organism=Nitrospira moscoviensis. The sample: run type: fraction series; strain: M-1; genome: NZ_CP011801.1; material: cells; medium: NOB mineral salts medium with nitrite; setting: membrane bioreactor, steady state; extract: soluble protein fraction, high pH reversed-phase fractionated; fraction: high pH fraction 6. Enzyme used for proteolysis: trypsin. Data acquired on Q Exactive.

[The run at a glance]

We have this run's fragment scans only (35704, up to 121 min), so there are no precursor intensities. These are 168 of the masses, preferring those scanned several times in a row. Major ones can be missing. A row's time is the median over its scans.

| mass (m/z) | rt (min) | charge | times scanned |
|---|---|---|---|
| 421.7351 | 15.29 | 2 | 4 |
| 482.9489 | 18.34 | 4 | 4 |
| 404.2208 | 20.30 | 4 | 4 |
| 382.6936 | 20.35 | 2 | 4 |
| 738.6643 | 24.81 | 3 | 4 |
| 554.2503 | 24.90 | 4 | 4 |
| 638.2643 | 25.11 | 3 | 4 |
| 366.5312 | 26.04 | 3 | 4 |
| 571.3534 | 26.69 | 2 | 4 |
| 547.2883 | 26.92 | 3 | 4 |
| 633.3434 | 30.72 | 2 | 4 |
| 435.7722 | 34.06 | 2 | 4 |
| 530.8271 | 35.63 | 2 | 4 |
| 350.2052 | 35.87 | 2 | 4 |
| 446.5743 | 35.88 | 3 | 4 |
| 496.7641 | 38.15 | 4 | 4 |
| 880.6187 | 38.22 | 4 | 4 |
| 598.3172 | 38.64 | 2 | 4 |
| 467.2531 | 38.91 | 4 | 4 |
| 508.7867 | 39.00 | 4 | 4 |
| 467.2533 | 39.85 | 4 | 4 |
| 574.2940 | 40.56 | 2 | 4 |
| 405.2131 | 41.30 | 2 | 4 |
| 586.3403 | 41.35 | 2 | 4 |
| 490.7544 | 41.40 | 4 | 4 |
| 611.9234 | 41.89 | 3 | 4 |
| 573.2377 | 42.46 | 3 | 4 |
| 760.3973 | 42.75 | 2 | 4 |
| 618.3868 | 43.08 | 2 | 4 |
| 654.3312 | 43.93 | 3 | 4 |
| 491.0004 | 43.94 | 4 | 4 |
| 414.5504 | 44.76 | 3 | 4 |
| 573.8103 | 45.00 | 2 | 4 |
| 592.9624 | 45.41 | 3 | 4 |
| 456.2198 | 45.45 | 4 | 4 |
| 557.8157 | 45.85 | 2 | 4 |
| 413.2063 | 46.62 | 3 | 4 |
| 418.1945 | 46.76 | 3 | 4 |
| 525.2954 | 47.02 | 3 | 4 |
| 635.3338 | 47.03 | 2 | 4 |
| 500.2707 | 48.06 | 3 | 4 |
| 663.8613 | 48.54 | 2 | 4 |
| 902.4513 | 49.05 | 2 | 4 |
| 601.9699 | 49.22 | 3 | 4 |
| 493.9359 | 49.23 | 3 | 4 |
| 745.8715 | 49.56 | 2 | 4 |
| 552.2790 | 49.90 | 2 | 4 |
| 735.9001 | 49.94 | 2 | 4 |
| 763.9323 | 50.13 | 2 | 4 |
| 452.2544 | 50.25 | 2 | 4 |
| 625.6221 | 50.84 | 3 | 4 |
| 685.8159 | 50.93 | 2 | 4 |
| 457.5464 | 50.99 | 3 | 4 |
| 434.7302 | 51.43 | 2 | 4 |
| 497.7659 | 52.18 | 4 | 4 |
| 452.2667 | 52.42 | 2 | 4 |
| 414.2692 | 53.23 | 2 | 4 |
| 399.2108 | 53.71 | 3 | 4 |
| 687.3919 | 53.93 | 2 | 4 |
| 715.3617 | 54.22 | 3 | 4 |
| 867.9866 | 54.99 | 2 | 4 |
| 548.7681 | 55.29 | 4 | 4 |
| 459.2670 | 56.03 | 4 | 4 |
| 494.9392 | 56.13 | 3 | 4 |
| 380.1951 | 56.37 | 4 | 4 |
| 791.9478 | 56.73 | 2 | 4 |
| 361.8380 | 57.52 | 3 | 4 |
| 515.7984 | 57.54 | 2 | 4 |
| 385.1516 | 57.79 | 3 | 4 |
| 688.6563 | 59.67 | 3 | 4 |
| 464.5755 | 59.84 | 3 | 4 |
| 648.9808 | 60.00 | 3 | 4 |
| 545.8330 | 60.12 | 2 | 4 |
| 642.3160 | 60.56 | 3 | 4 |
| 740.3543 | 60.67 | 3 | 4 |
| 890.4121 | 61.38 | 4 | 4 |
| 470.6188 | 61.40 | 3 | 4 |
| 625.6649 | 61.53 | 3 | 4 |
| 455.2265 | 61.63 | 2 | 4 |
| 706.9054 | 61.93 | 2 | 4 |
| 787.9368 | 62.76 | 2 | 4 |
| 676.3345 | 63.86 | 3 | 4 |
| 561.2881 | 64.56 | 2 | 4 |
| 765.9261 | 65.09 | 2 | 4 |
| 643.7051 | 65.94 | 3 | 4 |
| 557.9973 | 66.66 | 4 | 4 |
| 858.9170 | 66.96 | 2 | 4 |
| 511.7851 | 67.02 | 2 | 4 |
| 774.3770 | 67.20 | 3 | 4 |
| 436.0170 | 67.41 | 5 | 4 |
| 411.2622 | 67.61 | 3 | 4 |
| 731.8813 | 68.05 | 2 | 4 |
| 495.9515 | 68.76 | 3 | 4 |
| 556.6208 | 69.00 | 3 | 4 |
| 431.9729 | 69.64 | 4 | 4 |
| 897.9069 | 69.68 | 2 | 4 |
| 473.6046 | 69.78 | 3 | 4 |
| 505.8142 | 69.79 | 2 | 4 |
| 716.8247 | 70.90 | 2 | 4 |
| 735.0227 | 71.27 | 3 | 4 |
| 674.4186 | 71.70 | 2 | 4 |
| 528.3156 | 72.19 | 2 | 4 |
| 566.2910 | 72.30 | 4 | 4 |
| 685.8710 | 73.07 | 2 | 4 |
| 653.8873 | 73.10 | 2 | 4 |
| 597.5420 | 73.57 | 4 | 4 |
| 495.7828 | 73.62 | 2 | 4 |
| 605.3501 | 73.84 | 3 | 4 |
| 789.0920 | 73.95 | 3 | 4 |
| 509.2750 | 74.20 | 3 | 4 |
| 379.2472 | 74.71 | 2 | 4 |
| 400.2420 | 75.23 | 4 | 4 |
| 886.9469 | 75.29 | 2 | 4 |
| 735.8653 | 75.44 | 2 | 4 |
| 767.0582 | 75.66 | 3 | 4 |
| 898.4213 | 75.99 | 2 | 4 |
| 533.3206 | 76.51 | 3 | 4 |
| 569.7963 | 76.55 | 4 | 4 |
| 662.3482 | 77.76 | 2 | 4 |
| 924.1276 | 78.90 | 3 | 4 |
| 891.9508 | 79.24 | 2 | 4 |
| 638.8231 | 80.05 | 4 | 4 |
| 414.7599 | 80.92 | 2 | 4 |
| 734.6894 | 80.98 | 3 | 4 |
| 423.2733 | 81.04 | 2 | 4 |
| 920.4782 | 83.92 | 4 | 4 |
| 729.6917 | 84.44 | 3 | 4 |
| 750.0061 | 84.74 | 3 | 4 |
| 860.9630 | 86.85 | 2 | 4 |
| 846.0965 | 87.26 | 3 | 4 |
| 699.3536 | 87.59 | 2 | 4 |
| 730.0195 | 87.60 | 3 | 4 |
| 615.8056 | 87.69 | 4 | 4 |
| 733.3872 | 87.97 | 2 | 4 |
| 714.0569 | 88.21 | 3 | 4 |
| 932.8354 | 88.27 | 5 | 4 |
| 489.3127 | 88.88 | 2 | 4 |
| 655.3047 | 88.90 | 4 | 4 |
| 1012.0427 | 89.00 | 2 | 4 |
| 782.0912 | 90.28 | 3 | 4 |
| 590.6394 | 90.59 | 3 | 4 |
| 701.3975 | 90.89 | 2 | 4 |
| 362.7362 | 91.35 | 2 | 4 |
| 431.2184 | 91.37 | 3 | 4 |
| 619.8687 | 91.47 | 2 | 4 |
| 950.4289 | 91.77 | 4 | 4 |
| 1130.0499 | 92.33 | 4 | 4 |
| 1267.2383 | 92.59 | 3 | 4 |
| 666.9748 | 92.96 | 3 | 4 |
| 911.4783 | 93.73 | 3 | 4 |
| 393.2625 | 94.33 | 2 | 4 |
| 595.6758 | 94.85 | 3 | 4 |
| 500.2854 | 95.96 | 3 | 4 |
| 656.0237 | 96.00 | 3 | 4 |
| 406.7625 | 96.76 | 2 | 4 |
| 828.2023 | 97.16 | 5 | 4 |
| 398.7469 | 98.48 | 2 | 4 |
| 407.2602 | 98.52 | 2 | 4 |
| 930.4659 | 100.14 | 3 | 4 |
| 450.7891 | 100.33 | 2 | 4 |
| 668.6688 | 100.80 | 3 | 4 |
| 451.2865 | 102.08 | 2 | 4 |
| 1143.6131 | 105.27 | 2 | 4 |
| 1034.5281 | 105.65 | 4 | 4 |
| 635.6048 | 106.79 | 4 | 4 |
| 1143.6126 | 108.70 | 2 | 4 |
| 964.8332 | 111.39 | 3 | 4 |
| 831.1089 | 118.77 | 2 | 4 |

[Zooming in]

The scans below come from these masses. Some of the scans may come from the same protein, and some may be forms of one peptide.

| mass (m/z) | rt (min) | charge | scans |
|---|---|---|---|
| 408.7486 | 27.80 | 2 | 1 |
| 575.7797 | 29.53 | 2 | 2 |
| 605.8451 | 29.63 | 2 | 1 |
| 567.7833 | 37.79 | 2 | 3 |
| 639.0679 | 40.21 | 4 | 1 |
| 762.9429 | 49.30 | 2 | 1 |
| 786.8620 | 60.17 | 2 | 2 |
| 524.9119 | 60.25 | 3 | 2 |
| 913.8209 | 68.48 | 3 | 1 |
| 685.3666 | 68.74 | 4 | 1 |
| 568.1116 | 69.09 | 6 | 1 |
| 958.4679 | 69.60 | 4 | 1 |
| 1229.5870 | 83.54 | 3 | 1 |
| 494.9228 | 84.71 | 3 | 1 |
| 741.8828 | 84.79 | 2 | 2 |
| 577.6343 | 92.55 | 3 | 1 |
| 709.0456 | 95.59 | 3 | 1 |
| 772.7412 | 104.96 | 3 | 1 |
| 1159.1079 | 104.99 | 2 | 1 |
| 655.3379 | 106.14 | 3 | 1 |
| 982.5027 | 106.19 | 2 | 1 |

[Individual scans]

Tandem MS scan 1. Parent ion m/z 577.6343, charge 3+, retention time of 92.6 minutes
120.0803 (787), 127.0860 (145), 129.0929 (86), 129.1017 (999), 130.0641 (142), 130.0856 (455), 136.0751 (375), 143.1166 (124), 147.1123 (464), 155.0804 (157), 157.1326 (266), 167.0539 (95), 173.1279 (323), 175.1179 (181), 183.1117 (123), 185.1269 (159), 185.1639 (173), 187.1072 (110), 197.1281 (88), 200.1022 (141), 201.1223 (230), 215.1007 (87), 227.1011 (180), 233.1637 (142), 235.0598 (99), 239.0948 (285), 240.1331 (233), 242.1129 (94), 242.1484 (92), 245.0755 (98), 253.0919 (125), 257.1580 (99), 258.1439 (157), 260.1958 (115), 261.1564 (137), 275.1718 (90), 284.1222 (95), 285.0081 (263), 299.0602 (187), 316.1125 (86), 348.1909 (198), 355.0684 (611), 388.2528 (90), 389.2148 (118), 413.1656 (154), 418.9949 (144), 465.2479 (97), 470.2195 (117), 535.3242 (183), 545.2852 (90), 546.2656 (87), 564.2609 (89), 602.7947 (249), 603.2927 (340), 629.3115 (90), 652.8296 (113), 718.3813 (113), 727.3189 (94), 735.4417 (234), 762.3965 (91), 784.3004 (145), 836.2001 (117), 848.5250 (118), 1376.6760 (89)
Marked peaks: 129.10 (y1-H2O) | 120.08 (immonium F) | 147.11 (y1) | 130.09 (y1-NH3) | 735.44 (y6) | 348.19 (SIF internal) | 535.32 (y4) | 258.14 (y2-NH3) | 413.17 (PEGE internal) | 848.53 (y7) | 284.12 (PEG internal) | 275.17 (y2) | 388.25 (y3) | 316.11 (EGE internal)
Proposed peptide: QDPEGEAGVISIFLQK
Estimated probability: 90%
Close rivals: n/a
From: Putative UDP-glucose 4-epimerase (NITMOv2_4165, A0A0K2GHX0)

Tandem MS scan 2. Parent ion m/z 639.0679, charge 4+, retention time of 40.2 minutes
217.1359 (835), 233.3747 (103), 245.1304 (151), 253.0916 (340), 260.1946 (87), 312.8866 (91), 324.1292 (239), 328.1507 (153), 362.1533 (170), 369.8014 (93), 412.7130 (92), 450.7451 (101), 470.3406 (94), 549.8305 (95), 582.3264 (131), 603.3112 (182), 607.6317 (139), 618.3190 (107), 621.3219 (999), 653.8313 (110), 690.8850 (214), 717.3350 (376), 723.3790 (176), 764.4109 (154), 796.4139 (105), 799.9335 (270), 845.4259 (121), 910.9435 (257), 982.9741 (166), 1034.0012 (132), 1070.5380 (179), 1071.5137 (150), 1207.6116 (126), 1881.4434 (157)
Marked peaks: 217.14 (a2) | 717.34 (y6) | 910.94 (y16(2+)) | 1070.54 (y10) | 982.97 (y18(2+)) | 245.13 (b2) | 607.63 (y16(3+)) | 845.43 (y7) | 653.83 (y12(2+))
Proposed peptide: MLAGLTGSPC(cam)KEVHGPAKPGEQMR picked at isotope +2
Estimated probability: 90%
Close rivals: n/a
From: Putative UDP-glucose 4-epimerase (NITMOv2_4165, A0A0K2GHX0)

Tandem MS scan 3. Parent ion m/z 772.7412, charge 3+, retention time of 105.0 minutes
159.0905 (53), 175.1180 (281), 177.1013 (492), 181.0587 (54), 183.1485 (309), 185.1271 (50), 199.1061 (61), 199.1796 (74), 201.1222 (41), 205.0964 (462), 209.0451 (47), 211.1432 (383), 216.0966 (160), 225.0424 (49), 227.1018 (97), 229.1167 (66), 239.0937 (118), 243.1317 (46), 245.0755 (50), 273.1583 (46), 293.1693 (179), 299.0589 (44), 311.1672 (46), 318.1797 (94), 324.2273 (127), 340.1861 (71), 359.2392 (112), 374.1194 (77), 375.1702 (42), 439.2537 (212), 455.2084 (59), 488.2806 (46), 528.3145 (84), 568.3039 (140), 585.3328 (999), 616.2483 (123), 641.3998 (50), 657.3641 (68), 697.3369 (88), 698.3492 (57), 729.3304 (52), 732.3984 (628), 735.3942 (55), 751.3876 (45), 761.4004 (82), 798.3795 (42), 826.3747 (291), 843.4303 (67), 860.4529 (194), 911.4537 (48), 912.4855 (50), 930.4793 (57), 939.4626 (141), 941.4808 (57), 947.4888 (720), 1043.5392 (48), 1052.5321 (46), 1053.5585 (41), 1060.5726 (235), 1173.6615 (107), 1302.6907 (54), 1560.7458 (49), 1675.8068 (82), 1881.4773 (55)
Marked peaks: 585.33 (y5) | 947.49 (y8) | 732.40 (y6) | 177.10 (a2) | 205.10 (b2) | 211.14 (LP internal) | 183.15 (LP-CO internal) | 175.12 (y1) | 1060.57 (y9) | 439.25 (PLID internal) | 860.45 (y7) | 293.17 (y5(2+)) | 216.10 (SQ internal) | 568.30 (y5-NH3) | 324.23 (LPL internal) | 359.24 (y3) | 1173.66 (y10) | 227.10 (PE internal) | 318.18 (b3) | 697.34 (PLIDEE internal) | 528.31 (b5) | 1675.81 (y14) | 374.12 (DEE internal) | 340.19 (PEL internal) | 843.43 (y7-NH3) | 229.12 (ID internal) | 199.11 (PE-CO internal) | 1302.69 (y11) | 245.08 (DE internal) | 185.13 (LA internal) | 641.40 (b6) | 1043.54 (y9-NH3) | 488.28 (y4) | 243.13 (EL internal) | 201.12 (LS internal)
Proposed peptide: GFLPLIDEEELLSQFPELAR
Estimated probability: 99%
Close rivals: n/a
From: histidine kinase (cztS, A0A0K2G7R8)

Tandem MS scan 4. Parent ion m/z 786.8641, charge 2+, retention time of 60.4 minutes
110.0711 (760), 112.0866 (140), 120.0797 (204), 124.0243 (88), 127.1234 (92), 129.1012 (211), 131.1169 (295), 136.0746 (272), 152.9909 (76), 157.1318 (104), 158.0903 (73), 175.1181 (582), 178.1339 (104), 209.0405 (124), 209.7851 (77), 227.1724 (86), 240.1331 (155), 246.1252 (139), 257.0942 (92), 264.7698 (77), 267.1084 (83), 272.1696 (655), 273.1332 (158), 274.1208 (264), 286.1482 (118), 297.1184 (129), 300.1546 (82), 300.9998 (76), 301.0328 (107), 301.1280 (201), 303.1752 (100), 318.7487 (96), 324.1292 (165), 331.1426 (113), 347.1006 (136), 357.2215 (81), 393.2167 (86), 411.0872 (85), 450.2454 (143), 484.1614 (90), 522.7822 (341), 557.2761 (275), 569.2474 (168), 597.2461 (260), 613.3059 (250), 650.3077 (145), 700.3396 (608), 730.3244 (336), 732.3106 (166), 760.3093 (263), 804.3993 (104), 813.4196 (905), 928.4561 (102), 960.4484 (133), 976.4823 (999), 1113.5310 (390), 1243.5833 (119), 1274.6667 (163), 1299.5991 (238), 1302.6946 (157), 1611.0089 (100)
Marked peaks: 976.48 (y7) | 813.42 (y6) | 110.07 (immonium H) | 700.34 (y5) | 175.12 (y1) | 1113.53 (y8) | 730.32 (y11(2+)) | 557.28 (y8(2+)) | 136.07 (immonium Y) | 274.12 (b2) | 760.31 (b6) | 597.25 (b5) | 613.31 (y4) | 1299.60 (y10) | 120.08 (immonium F) | 301.13 (HY internal) | 569.25 (a5) | 732.31 (a6) | 324.13 (GEH internal) | 273.13 (HY-CO internal) | 650.31 (y10(2+)) | 450.25 (y3) | 112.09 (immonium R-NH3) | 246.13 (a2) | 347.10 (C(cam)GE internal) | 286.15 (y2-NH3) | 331.14 (b3) | 303.18 (y2) | 484.16 (C(cam)GEH internal) | 267.11 (EH internal) | 158.09 (y1-NH3)
Proposed peptide: LC(cam)GEHYLSYFQR
Estimated probability: 99%
Close rivals: n/a
From: Putative UDP-glucose 4-epimerase (NITMOv2_4165, A0A0K2GHX0)

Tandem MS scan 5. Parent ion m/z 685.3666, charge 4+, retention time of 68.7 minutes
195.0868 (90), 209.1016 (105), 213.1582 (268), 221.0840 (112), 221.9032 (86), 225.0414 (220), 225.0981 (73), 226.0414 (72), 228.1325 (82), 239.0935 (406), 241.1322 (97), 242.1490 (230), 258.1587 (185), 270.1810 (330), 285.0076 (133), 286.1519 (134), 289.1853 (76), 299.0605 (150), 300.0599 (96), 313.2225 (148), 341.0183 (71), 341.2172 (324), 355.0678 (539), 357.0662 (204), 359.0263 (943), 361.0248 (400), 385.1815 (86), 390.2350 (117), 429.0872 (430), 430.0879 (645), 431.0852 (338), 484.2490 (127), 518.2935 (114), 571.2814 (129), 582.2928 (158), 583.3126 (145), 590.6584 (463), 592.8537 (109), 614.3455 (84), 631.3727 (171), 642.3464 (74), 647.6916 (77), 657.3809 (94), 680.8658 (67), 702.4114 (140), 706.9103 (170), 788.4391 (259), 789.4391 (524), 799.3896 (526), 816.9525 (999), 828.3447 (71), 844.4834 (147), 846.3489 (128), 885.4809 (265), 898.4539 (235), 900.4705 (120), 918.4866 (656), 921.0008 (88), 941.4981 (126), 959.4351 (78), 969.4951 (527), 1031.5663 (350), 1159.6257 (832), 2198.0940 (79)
Marked peaks: 816.95 (y15(2+)) | 969.50 (b9) | 799.39 (b7) | 590.66 (y16(3+)) | 885.48 (y16(2+)) | 788.44 (y14(2+)) | 898.45 (b8) | 706.91 (y13(2+)) | 582.29 (b11(2+)) | 844.48 (y8) | 571.28 (b5) | 941.50 (a9) | 592.85 (y11(2+)) | 657.38 (y12(2+)) | 921.00 (y17(2+)) | 680.87 (precursor-H2O(4+))
Proposed peptide: TTRPDIDVAHGYVELARPSLSTALR
Estimated probability: 90%
Close rivals: n/a
From: Sirohydrochlorin cobaltochelatase (cbiX, A0A0K2GAX3)

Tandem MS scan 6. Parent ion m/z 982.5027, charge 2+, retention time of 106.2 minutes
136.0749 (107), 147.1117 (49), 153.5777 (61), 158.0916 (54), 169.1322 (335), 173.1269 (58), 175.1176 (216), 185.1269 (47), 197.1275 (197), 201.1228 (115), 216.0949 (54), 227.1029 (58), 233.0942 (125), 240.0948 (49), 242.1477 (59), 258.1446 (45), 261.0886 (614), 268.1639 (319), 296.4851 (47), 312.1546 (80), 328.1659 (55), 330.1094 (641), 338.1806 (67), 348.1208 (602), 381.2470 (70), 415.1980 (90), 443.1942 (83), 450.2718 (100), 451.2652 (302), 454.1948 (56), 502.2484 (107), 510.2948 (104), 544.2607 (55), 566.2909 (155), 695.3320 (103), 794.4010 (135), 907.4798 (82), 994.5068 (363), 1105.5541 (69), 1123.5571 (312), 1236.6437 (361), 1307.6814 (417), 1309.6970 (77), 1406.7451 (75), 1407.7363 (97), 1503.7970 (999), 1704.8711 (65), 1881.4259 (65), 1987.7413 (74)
Marked peaks: 1503.80 (y13) | 330.11 (b3-H2O) | 261.09 (b2) | 348.12 (b3) | 1307.68 (y11) | 994.51 (y8) | 1236.64 (y10) | 169.13 (PV-CO internal) | 268.16 (PVA internal) | 1123.56 (y9) | 451.27 (y3) | 175.12 (y1) | 197.13 (PV internal) | 566.29 (y4) | 794.40 (y6) | 233.09 (a2) | 201.12 (SL internal) | 136.07 (immonium Y) | 695.33 (y5) | 1407.74 (y12 isotope) | 443.19 (b4-H2O) | 907.48 (y7) | 1406.75 (y12) | 381.25 (LPVA internal) | 1105.55 (y9-H2O) | 338.18 (y2) | 173.13 (SL-CO internal) | 158.09 (y1-NH3) | 185.13 (AL internal)
Proposed peptide: MESLPVALESLVEDIYR
Estimated probability: 99%
Close rivals: n/a
From: histidine kinase (cztS, A0A0K2G7R8)

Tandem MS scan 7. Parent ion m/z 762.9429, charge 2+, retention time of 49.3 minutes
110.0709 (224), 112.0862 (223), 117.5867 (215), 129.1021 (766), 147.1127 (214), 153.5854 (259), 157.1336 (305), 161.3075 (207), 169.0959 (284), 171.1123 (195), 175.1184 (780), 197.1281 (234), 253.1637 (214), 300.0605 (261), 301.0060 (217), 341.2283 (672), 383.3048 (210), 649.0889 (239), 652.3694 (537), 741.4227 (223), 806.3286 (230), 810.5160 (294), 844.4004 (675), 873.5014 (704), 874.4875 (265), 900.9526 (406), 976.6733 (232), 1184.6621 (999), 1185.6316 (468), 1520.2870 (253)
Marked peaks: 1184.66 (y11) | 175.12 (y1) | 873.50 (y8) | 341.23 (b3) | 652.37 (b6) | 157.13 (a2) | 112.09 (immonium R-NH3)
Proposed peptide: ALRPVDTITLAAQR
Estimated probability: 60%
Close rivals: anything else, probability 40%
From: histidine kinase (cztS, A0A0K2G7R8), if the peptide is right

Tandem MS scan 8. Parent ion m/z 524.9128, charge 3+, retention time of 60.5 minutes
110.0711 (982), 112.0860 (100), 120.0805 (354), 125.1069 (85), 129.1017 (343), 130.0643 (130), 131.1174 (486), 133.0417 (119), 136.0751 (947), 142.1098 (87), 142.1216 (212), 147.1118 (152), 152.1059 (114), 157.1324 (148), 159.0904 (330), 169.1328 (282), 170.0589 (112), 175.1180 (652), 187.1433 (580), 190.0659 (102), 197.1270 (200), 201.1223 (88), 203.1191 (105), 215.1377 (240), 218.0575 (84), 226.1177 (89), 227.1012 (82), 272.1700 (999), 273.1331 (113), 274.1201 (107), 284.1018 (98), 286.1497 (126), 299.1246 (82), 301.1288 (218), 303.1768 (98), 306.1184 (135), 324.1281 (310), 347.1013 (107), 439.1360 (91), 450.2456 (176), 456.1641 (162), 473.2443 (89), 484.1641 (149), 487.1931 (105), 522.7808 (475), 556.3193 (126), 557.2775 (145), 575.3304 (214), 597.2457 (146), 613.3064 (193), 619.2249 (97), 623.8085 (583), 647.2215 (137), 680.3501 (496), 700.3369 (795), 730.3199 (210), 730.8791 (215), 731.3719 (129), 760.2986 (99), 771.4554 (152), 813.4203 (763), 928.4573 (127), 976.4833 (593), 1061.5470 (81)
The same neutral mass as scan 4, at another charge and at about the same time. The peaks in common include that scan's y2, y3, y4, y5, y6, y7, y8(2+) and y11(2+).
Marked peaks: 110.07 (immonium H) | 136.08 (immonium Y) | 700.34 (y5) | 813.42 (y6) | 175.12 (y1) | 976.48 (y7) | 120.08 (immonium F) | 324.13 (GEH internal) | 301.13 (HY internal) | 730.32 (y11(2+)) | 613.31 (y4) | 450.25 (y3) | 597.25 (b5) | 557.28 (y8(2+)) | 306.12 (GEH-H2O internal) | 286.15 (y2-NH3) | 133.04 (immonium C(cam)) | 273.13 (HY-CO internal) | 347.10 (C(cam)GE internal) | 274.12 (b2) | 487.19 (GEHY internal) | 112.09 (immonium R-NH3) | 760.30 (b6) | 303.18 (y2) | 201.12 (LS internal) | 218.06 (C(cam)G internal) | 299.12 (b5(2+))
Proposed peptide: LC(cam)GEHYLSYFQR
Estimated probability: 99%
Close rivals: n/a
From: Putative UDP-glucose 4-epimerase (NITMOv2_4165, A0A0K2GHX0)

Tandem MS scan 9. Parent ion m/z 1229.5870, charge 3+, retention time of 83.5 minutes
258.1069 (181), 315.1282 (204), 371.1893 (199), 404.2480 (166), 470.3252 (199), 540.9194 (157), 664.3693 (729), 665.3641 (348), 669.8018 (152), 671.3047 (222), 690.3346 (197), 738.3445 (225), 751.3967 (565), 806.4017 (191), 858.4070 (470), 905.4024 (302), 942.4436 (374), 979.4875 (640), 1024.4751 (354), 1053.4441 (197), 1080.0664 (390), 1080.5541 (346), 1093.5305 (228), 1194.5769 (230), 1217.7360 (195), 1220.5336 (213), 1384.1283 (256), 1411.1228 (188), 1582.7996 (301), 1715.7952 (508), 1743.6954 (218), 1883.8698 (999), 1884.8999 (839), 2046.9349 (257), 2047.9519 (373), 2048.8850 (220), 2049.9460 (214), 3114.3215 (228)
Marked peaks: 1883.87 (y18) | 664.37 (y6) | 979.49 (y9) | 751.40 (y7) | 1715.80 (y16) | 858.41 (y16(2+)) | 942.44 (y18(2+)) | 2047.95 (y19 isotope) | 2046.93 (y19) | 1194.58 (y11) | 1093.53 (y10) | 315.13 (GEQ internal) | 371.19 (QEI internal) | 806.40 (b9) | 258.11 (EQ internal) | 404.25 (y4)
Proposed peptide: VIFSSSGGAIYGEQEIYPAPESHATNPMSPYGISK picked at isotope +2
Estimated probability: 80%
Close rivals: VIFSSSGGAIYGEQ(deam)EIYPAPESHATNPMSPYGISK picked at isotope +1, probability 10%
A deamidated peptide is hard to tell from a heavier isotope of the unmodified one.
From: Putative UDP-glucose 4-epimerase (NITMOv2_4165, A0A0K2GHX0)

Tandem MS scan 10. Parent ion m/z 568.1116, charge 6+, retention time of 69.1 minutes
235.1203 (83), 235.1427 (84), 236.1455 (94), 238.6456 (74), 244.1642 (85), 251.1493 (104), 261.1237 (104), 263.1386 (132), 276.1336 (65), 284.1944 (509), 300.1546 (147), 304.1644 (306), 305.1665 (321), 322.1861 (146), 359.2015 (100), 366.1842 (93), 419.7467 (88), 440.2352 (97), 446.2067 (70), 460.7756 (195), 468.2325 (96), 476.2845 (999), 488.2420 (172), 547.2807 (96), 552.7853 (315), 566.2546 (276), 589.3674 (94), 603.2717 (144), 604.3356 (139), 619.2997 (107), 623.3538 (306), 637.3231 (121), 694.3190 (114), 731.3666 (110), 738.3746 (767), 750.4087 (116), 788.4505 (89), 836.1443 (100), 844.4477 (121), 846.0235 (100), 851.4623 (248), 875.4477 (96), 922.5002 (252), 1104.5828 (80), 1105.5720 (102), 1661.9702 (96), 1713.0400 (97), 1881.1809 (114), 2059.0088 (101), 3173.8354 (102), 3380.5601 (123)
Marked peaks: 552.79 (y9(2+)) | 566.25 (b5) | 488.24 (y4) | 322.19 (b3) | 603.27 (y5) | 844.45 (y7) | 694.32 (b7) | 731.37 (y6) | 359.20 (y3) | 366.18 (y6(2+))
Proposed peptide: AHLEDAGFVVHHTAPHWVYMPYLKDEPSR picked at isotope +1
Estimated probability: 90%
Close rivals: n/a
From: Putative SAM-dependent methyltransferase (NITMOv2_3500, A0A0K2GH06)

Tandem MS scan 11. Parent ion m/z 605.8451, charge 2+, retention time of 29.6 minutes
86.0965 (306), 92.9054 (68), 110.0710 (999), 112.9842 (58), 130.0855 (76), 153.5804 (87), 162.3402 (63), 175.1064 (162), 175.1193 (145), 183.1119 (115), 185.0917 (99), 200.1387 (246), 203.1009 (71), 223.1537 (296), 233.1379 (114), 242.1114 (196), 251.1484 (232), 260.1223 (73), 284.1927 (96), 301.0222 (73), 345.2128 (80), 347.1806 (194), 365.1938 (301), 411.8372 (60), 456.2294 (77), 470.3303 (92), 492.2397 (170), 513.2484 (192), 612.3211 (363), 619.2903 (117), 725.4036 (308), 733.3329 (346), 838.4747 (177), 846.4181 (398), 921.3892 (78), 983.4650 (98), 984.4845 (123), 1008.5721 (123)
Marked peaks: 110.07 (immonium H) | 612.32 (y6) | 725.40 (y7) | 86.10 (immonium L/I) | 242.11 (b3-H2O) | 513.25 (y5) | 838.47 (y8) | 175.11 (a2) | 175.12 (y1) | 1008.57 (y10) | 185.09 (b2-H2O) | 284.19 (GLL internal) | 456.23 (y4) | 260.12 (b3) | 203.10 (b2)
Proposed peptide: TTGLLIVGHGSR
Estimated probability: 99%
Close rivals: n/a
From: Sirohydrochlorin cobaltochelatase (cbiX, A0A0K2GAX3)

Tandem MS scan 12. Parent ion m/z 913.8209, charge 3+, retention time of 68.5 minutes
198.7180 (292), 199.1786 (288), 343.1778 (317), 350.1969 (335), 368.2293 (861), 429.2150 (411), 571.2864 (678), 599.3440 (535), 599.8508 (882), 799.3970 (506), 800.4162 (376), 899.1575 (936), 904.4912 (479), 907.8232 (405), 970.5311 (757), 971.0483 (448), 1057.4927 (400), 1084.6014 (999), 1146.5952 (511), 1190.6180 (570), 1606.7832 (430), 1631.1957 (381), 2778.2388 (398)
Marked peaks: 1084.60 (y20(2+)) | 970.53 (y18(2+)) | 571.29 (b5) | 1190.62 (b22(2+)) | 799.40 (b7) | 907.82 (precursor-NH3(3+))
Proposed peptide: TTRPDIDVAHGYVELARPSLSTALR picked at isotope +1
Estimated probability: 60%
Close rivals: anything else, probability 40%
From: Sirohydrochlorin cobaltochelatase (cbiX, A0A0K2GAX3), if the peptide is right

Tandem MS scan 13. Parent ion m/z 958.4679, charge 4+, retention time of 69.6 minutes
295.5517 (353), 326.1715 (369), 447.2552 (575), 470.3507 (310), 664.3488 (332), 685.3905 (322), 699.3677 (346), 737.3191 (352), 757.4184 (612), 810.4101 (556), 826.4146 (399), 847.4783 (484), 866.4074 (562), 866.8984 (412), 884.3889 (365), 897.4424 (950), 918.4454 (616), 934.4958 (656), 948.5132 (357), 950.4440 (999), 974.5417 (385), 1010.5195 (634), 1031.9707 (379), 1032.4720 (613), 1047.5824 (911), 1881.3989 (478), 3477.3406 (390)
Marked peaks: 950.44 (y18(2+)) | 1047.58 (b11) | 934.50 (b10) | 918.45 (y18-CH4SO(2+)) | 1032.47 (y19(2+) isotope) | 447.26 (VIFS internal) | 866.41 (y16(2+)) | 1031.97 (y19(2+))
Proposed peptide: KVIFSSSGGAIYGEQEIYPAPESHATNPM(ox)SPYGISK picked at isotope +2
Estimated probability: 55%
Close rivals: anything else, probability 45%
From: Putative UDP-glucose 4-epimerase (NITMOv2_4165, A0A0K2GHX0), if the peptide is right

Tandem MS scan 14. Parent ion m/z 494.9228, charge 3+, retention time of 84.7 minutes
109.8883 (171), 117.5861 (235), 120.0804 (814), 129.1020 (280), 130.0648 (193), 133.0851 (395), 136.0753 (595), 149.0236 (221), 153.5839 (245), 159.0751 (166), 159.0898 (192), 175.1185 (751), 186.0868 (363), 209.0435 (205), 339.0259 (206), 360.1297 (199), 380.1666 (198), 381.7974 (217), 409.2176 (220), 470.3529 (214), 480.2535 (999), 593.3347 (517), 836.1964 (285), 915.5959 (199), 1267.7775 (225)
Marked peaks: 480.25 (y4) | 120.08 (immonium F) | 175.12 (y1) | 136.08 (immonium Y) | 593.33 (y5) | 186.09 (b2) | 409.22 (y3)
Proposed peptide: ANVEFESLIAAYR
Estimated probability: 90%
Close rivals: n/a
From: Sirohydrochlorin cobaltochelatase (cbiX, A0A0K2GAX3)

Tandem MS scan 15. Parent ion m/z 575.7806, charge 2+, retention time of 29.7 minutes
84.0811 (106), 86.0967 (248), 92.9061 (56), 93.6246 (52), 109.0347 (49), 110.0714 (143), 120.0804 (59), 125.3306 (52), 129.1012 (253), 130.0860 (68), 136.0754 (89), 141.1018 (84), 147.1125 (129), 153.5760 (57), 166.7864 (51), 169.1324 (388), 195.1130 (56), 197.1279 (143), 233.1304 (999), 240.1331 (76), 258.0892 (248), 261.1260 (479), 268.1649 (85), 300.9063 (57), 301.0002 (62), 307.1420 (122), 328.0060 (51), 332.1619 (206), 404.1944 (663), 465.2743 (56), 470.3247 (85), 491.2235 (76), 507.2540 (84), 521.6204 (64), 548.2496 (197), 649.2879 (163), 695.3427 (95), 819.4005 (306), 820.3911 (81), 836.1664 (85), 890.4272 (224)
Marked peaks: 233.13 (a2) | 404.19 (y3) | 261.13 (b2) | 819.40 (y8) | 129.10 (y1-H2O) | 86.10 (immonium L/I) | 258.09 (PC(cam) internal) | 890.43 (y9) | 332.16 (b3) | 548.25 (y5) | 649.29 (y6) | 197.13 (b2-CH4SO) | 147.11 (y1) | 307.14 (y2) | 84.08 (immonium K-NH3) | 268.16 (b3-CH4SO) | 491.22 (y4) | 130.09 (y1-NH3)
Proposed peptide: M(ox)LAGLTGSPC(cam)K
Estimated probability: 99%
Close rivals: n/a
From: Putative UDP-glucose 4-epimerase (NITMOv2_4165, A0A0K2GHX0)

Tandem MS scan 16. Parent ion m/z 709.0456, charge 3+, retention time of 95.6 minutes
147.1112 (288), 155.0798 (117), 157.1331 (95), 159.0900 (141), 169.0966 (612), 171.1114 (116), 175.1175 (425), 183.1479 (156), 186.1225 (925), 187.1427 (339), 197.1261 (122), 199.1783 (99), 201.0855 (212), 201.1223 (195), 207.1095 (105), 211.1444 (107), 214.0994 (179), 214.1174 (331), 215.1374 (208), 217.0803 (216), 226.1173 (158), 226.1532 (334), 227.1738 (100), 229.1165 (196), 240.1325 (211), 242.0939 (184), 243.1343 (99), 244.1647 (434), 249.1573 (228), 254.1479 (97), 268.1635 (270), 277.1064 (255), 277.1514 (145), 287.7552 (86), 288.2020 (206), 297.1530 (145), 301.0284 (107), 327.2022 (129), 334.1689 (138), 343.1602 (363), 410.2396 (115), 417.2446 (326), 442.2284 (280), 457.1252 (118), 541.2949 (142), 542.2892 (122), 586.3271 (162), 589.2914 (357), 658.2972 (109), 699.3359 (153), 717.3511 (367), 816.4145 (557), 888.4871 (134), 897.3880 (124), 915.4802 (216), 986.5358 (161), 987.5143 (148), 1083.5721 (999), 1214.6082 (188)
Marked peaks: 1083.57 (y10) | 186.12 (a2) | 169.10 (PA internal) | 816.41 (y7) | 175.12 (y1) | 717.35 (y6) | 343.16 (b3) | 589.29 (y5) | 214.12 (b2) | 417.24 (y3) | 442.23 (b4) | 268.16 (PAV internal) | 915.48 (y8) | 215.14 (EL-CO internal) | 288.20 (y2) | 229.12 (VE internal) | 201.12 (TV internal) | 1214.61 (y11) | 986.54 (y9) | 699.34 (y6-H2O) | 541.29 (b5) | 327.20 (VVQ internal) | 542.29 (y10(2+)) | 171.11 (LG internal) | 243.13 (EL internal)
Proposed peptide: NVEVVLGTVMPAVVQGDELR
Estimated probability: 99%
Close rivals: n/a
From: histidine kinase (cztS, A0A0K2G7R8)

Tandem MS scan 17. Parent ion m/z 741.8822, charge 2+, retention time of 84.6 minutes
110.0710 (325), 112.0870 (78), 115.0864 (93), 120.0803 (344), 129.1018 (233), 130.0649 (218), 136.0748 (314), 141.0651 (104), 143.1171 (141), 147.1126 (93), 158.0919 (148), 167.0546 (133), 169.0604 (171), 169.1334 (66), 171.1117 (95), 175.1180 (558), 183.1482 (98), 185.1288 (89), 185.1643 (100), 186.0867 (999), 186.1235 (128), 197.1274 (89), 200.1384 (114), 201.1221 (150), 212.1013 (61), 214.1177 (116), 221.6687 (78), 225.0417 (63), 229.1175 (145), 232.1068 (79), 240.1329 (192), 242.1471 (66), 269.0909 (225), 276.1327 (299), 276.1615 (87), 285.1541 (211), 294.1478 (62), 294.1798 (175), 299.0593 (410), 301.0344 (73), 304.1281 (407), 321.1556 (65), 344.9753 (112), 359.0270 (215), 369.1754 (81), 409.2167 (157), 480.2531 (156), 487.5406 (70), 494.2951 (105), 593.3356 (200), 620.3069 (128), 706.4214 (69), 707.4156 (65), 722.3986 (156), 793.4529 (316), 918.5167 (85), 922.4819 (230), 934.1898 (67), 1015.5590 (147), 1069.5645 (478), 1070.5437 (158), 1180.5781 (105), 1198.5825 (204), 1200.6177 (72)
Same neutral mass as scan 14, at another charge and at about the same time. Shared peaks include scan 14's b2, y1, y3, y4 and y5.
Marked peaks: 186.09 (b2) | 175.12 (y1) | 1069.56 (y9) | 120.08 (immonium F) | 793.45 (y7) | 136.07 (immonium Y) | 285.15 (b3) | 593.34 (y5) | 169.06 (b2-NH3) | 409.22 (y3) | 480.25 (y4) | 201.12 (SL internal) | 158.09 (a2) | 229.12 (VE internal) | 186.12 (NV-CO internal) | 214.12 (NV internal) | 185.13 (IA internal) | 112.09 (immonium R-NH3) | 706.42 (y6) | 321.16 (y2-NH3)
Proposed peptide: ANVEFESLIAAYR
Estimated probability: 99%
Close rivals: n/a
From: Sirohydrochlorin cobaltochelatase (cbiX, A0A0K2GAX3)

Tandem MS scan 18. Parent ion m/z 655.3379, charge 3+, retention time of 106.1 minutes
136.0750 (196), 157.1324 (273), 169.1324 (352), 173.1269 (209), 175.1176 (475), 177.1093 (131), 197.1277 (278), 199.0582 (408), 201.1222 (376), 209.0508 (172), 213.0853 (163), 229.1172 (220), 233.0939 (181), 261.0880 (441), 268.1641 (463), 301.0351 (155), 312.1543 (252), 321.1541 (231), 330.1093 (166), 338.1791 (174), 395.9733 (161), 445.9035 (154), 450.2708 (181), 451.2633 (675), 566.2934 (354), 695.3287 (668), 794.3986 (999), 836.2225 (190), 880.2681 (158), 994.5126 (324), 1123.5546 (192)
Same neutral mass as scan 6, in a different charge state and at about the same time. Shared peaks include that scan's y1, y2, y3, y4, y5, y6, y8 and y9.
Marked peaks: 794.40 (y6) | 451.26 (y3) | 695.33 (y5) | 175.12 (y1) | 268.16 (PVA internal) | 261.09 (b2) | 201.12 (SL internal) | 566.29 (y4) | 169.13 (PV-CO internal) | 994.51 (y8) | 197.13 (PV internal) | 321.15 (y2-NH3) | 229.12 (VE internal) | 173.13 (SL-CO internal) | 136.08 (immonium Y) | 1123.55 (y9) | 233.09 (a2) | 338.18 (y2) | 330.11 (b3-H2O)
Proposed peptide: MESLPVALESLVEDIYR
Estimated probability: 99%
Close rivals: n/a
From: histidine kinase (cztS, A0A0K2G7R8)

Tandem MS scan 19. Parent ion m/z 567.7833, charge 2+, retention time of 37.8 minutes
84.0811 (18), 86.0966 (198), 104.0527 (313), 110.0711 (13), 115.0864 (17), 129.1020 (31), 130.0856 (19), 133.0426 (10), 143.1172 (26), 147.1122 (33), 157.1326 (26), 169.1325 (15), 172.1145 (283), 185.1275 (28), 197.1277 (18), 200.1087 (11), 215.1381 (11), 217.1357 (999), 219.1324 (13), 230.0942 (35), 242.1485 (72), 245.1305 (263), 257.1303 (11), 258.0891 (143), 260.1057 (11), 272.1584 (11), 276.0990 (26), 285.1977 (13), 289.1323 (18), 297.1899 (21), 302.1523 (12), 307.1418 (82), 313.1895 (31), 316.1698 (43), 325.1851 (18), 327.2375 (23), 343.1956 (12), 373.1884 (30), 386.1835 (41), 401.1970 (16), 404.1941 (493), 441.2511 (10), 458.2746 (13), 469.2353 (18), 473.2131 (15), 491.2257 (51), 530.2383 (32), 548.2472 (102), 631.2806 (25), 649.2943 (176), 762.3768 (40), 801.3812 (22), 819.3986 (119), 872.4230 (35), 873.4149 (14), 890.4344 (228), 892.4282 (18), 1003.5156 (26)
Compared with scan 15, this peptide measures about 15.99 Da lighter. Shared peaks include scan 15's y1, y2, y3, y4, y5, y6, y8 and y9. Shifted by that mass: scan 15's b2 to 245.13, b3 to 316.17.
Marked peaks: 217.14 (a2) | 404.19 (y3) | 104.05 (immonium M) | 245.13 (b2) | 890.43 (y9) | 86.10 (immonium L/I) | 649.29 (y6) | 258.09 (PC(cam) internal) | 819.40 (y8) | 548.25 (y5) | 307.14 (y2) | 242.15 (LAG internal) | 491.23 (y4) | 316.17 (b3) | 386.18 (y3-H2O) | 762.38 (y7) | 230.09 (PC(cam)-CO internal) | 872.42 (y9-H2O) | 147.11 (y1) | 530.24 (y5-H2O) | 129.10 (y1-H2O) | 373.19 (b4) | 185.13 (LA internal) | 1003.52 (y10) | 157.13 (LA-CO internal) | 631.28 (y6-H2O) | 801.38 (y8-H2O) | 130.09 (y1-NH3) | 197.13 (LT-H2O internal) | 84.08 (immonium K-NH3) | 289.13 (y2-H2O) | 401.20 (y8-H2O(2+)) | 473.21 (y4-H2O) | 873.41 (y9-NH3) | 343.20 (AGLT internal) | 272.16 (GLT internal) | 215.14 (LT internal) | 133.04 (immonium C(cam))
Proposed peptide: MLAGLTGSPC(cam)K
Estimated probability: 99%
Close rivals: n/a
From: Putative UDP-glucose 4-epimerase (NITMOv2_4165, A0A0K2GHX0)

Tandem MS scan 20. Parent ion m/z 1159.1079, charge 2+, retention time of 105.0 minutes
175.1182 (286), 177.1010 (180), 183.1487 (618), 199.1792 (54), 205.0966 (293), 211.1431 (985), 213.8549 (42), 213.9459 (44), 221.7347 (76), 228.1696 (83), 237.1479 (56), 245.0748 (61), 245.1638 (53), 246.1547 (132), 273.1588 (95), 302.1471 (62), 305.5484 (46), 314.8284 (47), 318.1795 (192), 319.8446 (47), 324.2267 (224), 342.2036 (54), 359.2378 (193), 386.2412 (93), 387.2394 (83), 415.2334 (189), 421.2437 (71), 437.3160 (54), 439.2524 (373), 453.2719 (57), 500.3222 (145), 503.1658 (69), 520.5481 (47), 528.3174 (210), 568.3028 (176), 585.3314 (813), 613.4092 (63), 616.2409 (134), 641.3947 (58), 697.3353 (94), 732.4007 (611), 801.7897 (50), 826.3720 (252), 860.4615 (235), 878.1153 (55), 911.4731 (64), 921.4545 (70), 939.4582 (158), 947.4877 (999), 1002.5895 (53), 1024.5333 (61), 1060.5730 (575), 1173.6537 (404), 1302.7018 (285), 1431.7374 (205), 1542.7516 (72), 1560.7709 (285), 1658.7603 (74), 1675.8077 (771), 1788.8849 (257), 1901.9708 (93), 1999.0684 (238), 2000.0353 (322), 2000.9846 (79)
Marked peaks: 947.49 (y8) | 211.14 (LP internal) | 585.33 (y5) | 1675.81 (y14) | 183.15 (LP-CO internal) | 732.40 (y6) | 1060.57 (y9) | 1173.65 (y10) | 439.25 (PLID internal) | 205.10 (b2) | 175.12 (y1) | 1560.77 (y13) | 1302.70 (y11) | 1788.88 (y15) | 860.46 (y7) | 324.23 (LPL internal) | 528.32 (b5) | 1431.74 (y12) | 359.24 (y3) | 318.18 (b3) | 415.23 (b4) | 177.10 (a2) | 568.30 (y5-NH3) | 500.32 (a5) | 246.15 (y2) | 697.34 (PLIDEE internal) | 1901.97 (y16) | 387.24 (a4) | 1658.76 (y14-NH3) | 1542.75 (y13-H2O) | 245.07 (DE internal) | 641.39 (b6)
Proposed peptide: GFLPLIDEEELLSQFPELAR picked at isotope +1
Estimated probability: 99%
Close rivals: n/a
From: histidine kinase (cztS, A0A0K2G7R8)

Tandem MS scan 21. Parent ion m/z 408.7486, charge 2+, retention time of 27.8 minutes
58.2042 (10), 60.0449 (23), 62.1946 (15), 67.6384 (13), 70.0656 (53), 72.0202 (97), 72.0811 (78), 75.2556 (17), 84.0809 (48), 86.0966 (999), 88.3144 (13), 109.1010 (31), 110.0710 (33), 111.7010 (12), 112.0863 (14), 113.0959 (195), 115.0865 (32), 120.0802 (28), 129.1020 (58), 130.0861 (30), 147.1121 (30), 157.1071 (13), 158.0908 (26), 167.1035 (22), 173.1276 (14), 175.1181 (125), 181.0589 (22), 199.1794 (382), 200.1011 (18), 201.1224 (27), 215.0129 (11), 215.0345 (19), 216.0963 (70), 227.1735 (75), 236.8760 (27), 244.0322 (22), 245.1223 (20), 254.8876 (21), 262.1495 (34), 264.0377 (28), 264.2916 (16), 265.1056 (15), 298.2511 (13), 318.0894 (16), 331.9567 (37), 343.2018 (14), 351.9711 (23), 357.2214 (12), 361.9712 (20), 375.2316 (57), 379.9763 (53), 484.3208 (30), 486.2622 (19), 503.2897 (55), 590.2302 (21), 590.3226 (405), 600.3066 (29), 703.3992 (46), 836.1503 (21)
Marked peaks: 86.10 (immonium L/I) | 590.32 (y5) | 199.18 (a2) | 175.12 (y1) | 227.17 (b2) | 216.10 (SQ internal) | 375.23 (y3) | 503.29 (y4) | 703.40 (y6) | 262.15 (y2) | 201.12 (LS internal) | 158.09 (y1-NH3) | 60.04 (immonium S) | 245.12 (y2-NH3) | 486.26 (y4-NH3) | 112.09 (immonium R-NH3) | 173.13 (LS-CO internal) | 343.20 (y6-H2O(2+)) | 157.11 (y1-H2O) | 357.22 (y3-H2O)
Proposed peptide: LLSQLSR
Estimated probability: 90%
Close rivals: n/a

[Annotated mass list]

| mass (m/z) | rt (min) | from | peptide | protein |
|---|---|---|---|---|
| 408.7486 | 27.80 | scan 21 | LLSQLSR | - |
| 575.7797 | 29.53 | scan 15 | M(ox)LAGLTGSPC(cam)K | Putative UDP-glucose 4-epimerase (A0A0K2GHX0) |
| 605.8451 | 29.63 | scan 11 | TTGLLIVGHGSR | cbiX |
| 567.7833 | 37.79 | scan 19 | MLAGLTGSPC(cam)K | Putative UDP-glucose 4-epimerase (A0A0K2GHX0) |
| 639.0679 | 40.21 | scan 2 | MLAGLTGSPC(cam)KEVHGPAKPGEQMR picked at isotope +2 | Putative UDP-glucose 4-epimerase (A0A0K2GHX0) |
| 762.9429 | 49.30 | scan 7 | ALRPVDTITLAAQR (uncertain) | cztS, if the peptide is right |
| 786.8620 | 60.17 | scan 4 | LC(cam)GEHYLSYFQR | Putative UDP-glucose 4-epimerase (A0A0K2GHX0) |
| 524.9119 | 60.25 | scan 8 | LC(cam)GEHYLSYFQR | Putative UDP-glucose 4-epimerase (A0A0K2GHX0) |
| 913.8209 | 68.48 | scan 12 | TTRPDIDVAHGYVELARPSLSTALR picked at isotope +1 (uncertain) | cbiX, if the peptide is right |
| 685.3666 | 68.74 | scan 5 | TTRPDIDVAHGYVELARPSLSTALR | cbiX |
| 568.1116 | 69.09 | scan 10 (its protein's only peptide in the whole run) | AHLEDAGFVVHHTAPHWVYMPYLKDEPSR picked at isotope +1 | Putative SAM-dependent methyltransferase (A0A0K2GH06) (rests on one peptide) |
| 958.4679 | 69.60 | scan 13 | KVIFSSSGGAIYGEQEIYPAPESHATNPM(ox)SPYGISK picked at isotope +2 (uncertain) | Putative UDP-glucose 4-epimerase (A0A0K2GHX0), if the peptide is right |
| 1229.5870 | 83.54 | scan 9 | VIFSSSGGAIYGEQEIYPAPESHATNPMSPYGISK picked at isotope +2 (uncertain) | Putative UDP-glucose 4-epimerase (A0A0K2GHX0) |
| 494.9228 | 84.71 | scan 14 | ANVEFESLIAAYR | cbiX |
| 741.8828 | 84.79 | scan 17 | ANVEFESLIAAYR | cbiX |
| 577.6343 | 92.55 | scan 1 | QDPEGEAGVISIFLQK | Putative UDP-glucose 4-epimerase (A0A0K2GHX0) |
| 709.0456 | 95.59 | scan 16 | NVEVVLGTVMPAVVQGDELR | cztS |
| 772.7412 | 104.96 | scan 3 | GFLPLIDEEELLSQFPELAR | cztS |
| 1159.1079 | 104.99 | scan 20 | GFLPLIDEEELLSQFPELAR picked at isotope +1 | cztS |
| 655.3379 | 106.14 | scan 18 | MESLPVALESLVEDIYR | cztS |
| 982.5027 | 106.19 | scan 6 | MESLPVALESLVEDIYR | cztS |

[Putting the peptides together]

- Scans 1, 2, 4, 8, 9, 15 and 19: 5 peptides of Putative UDP-glucose 4-epimerase (NITMOv2_4165, A0A0K2GHX0). These scans cover residues 111-157, 176-191 and 248-271 of its 307 residues. Scan 13 may belong here too.
- Scans 3, 6, 16, 18 and 20: 3 peptides of histidine kinase (cztS, A0A0K2G7R8). These scans cover residues 57-76, 311-327 and 337-356 of its 467 residues. Scan 7 may belong here too.
- Scans 5, 11, 14 and 17: 3 peptides of Sirohydrochlorin cobaltochelatase (cbiX, A0A0K2GAX3). These scans cover residues 2-13 and 17-54 of its 393 residues. Scan 12 may belong here too.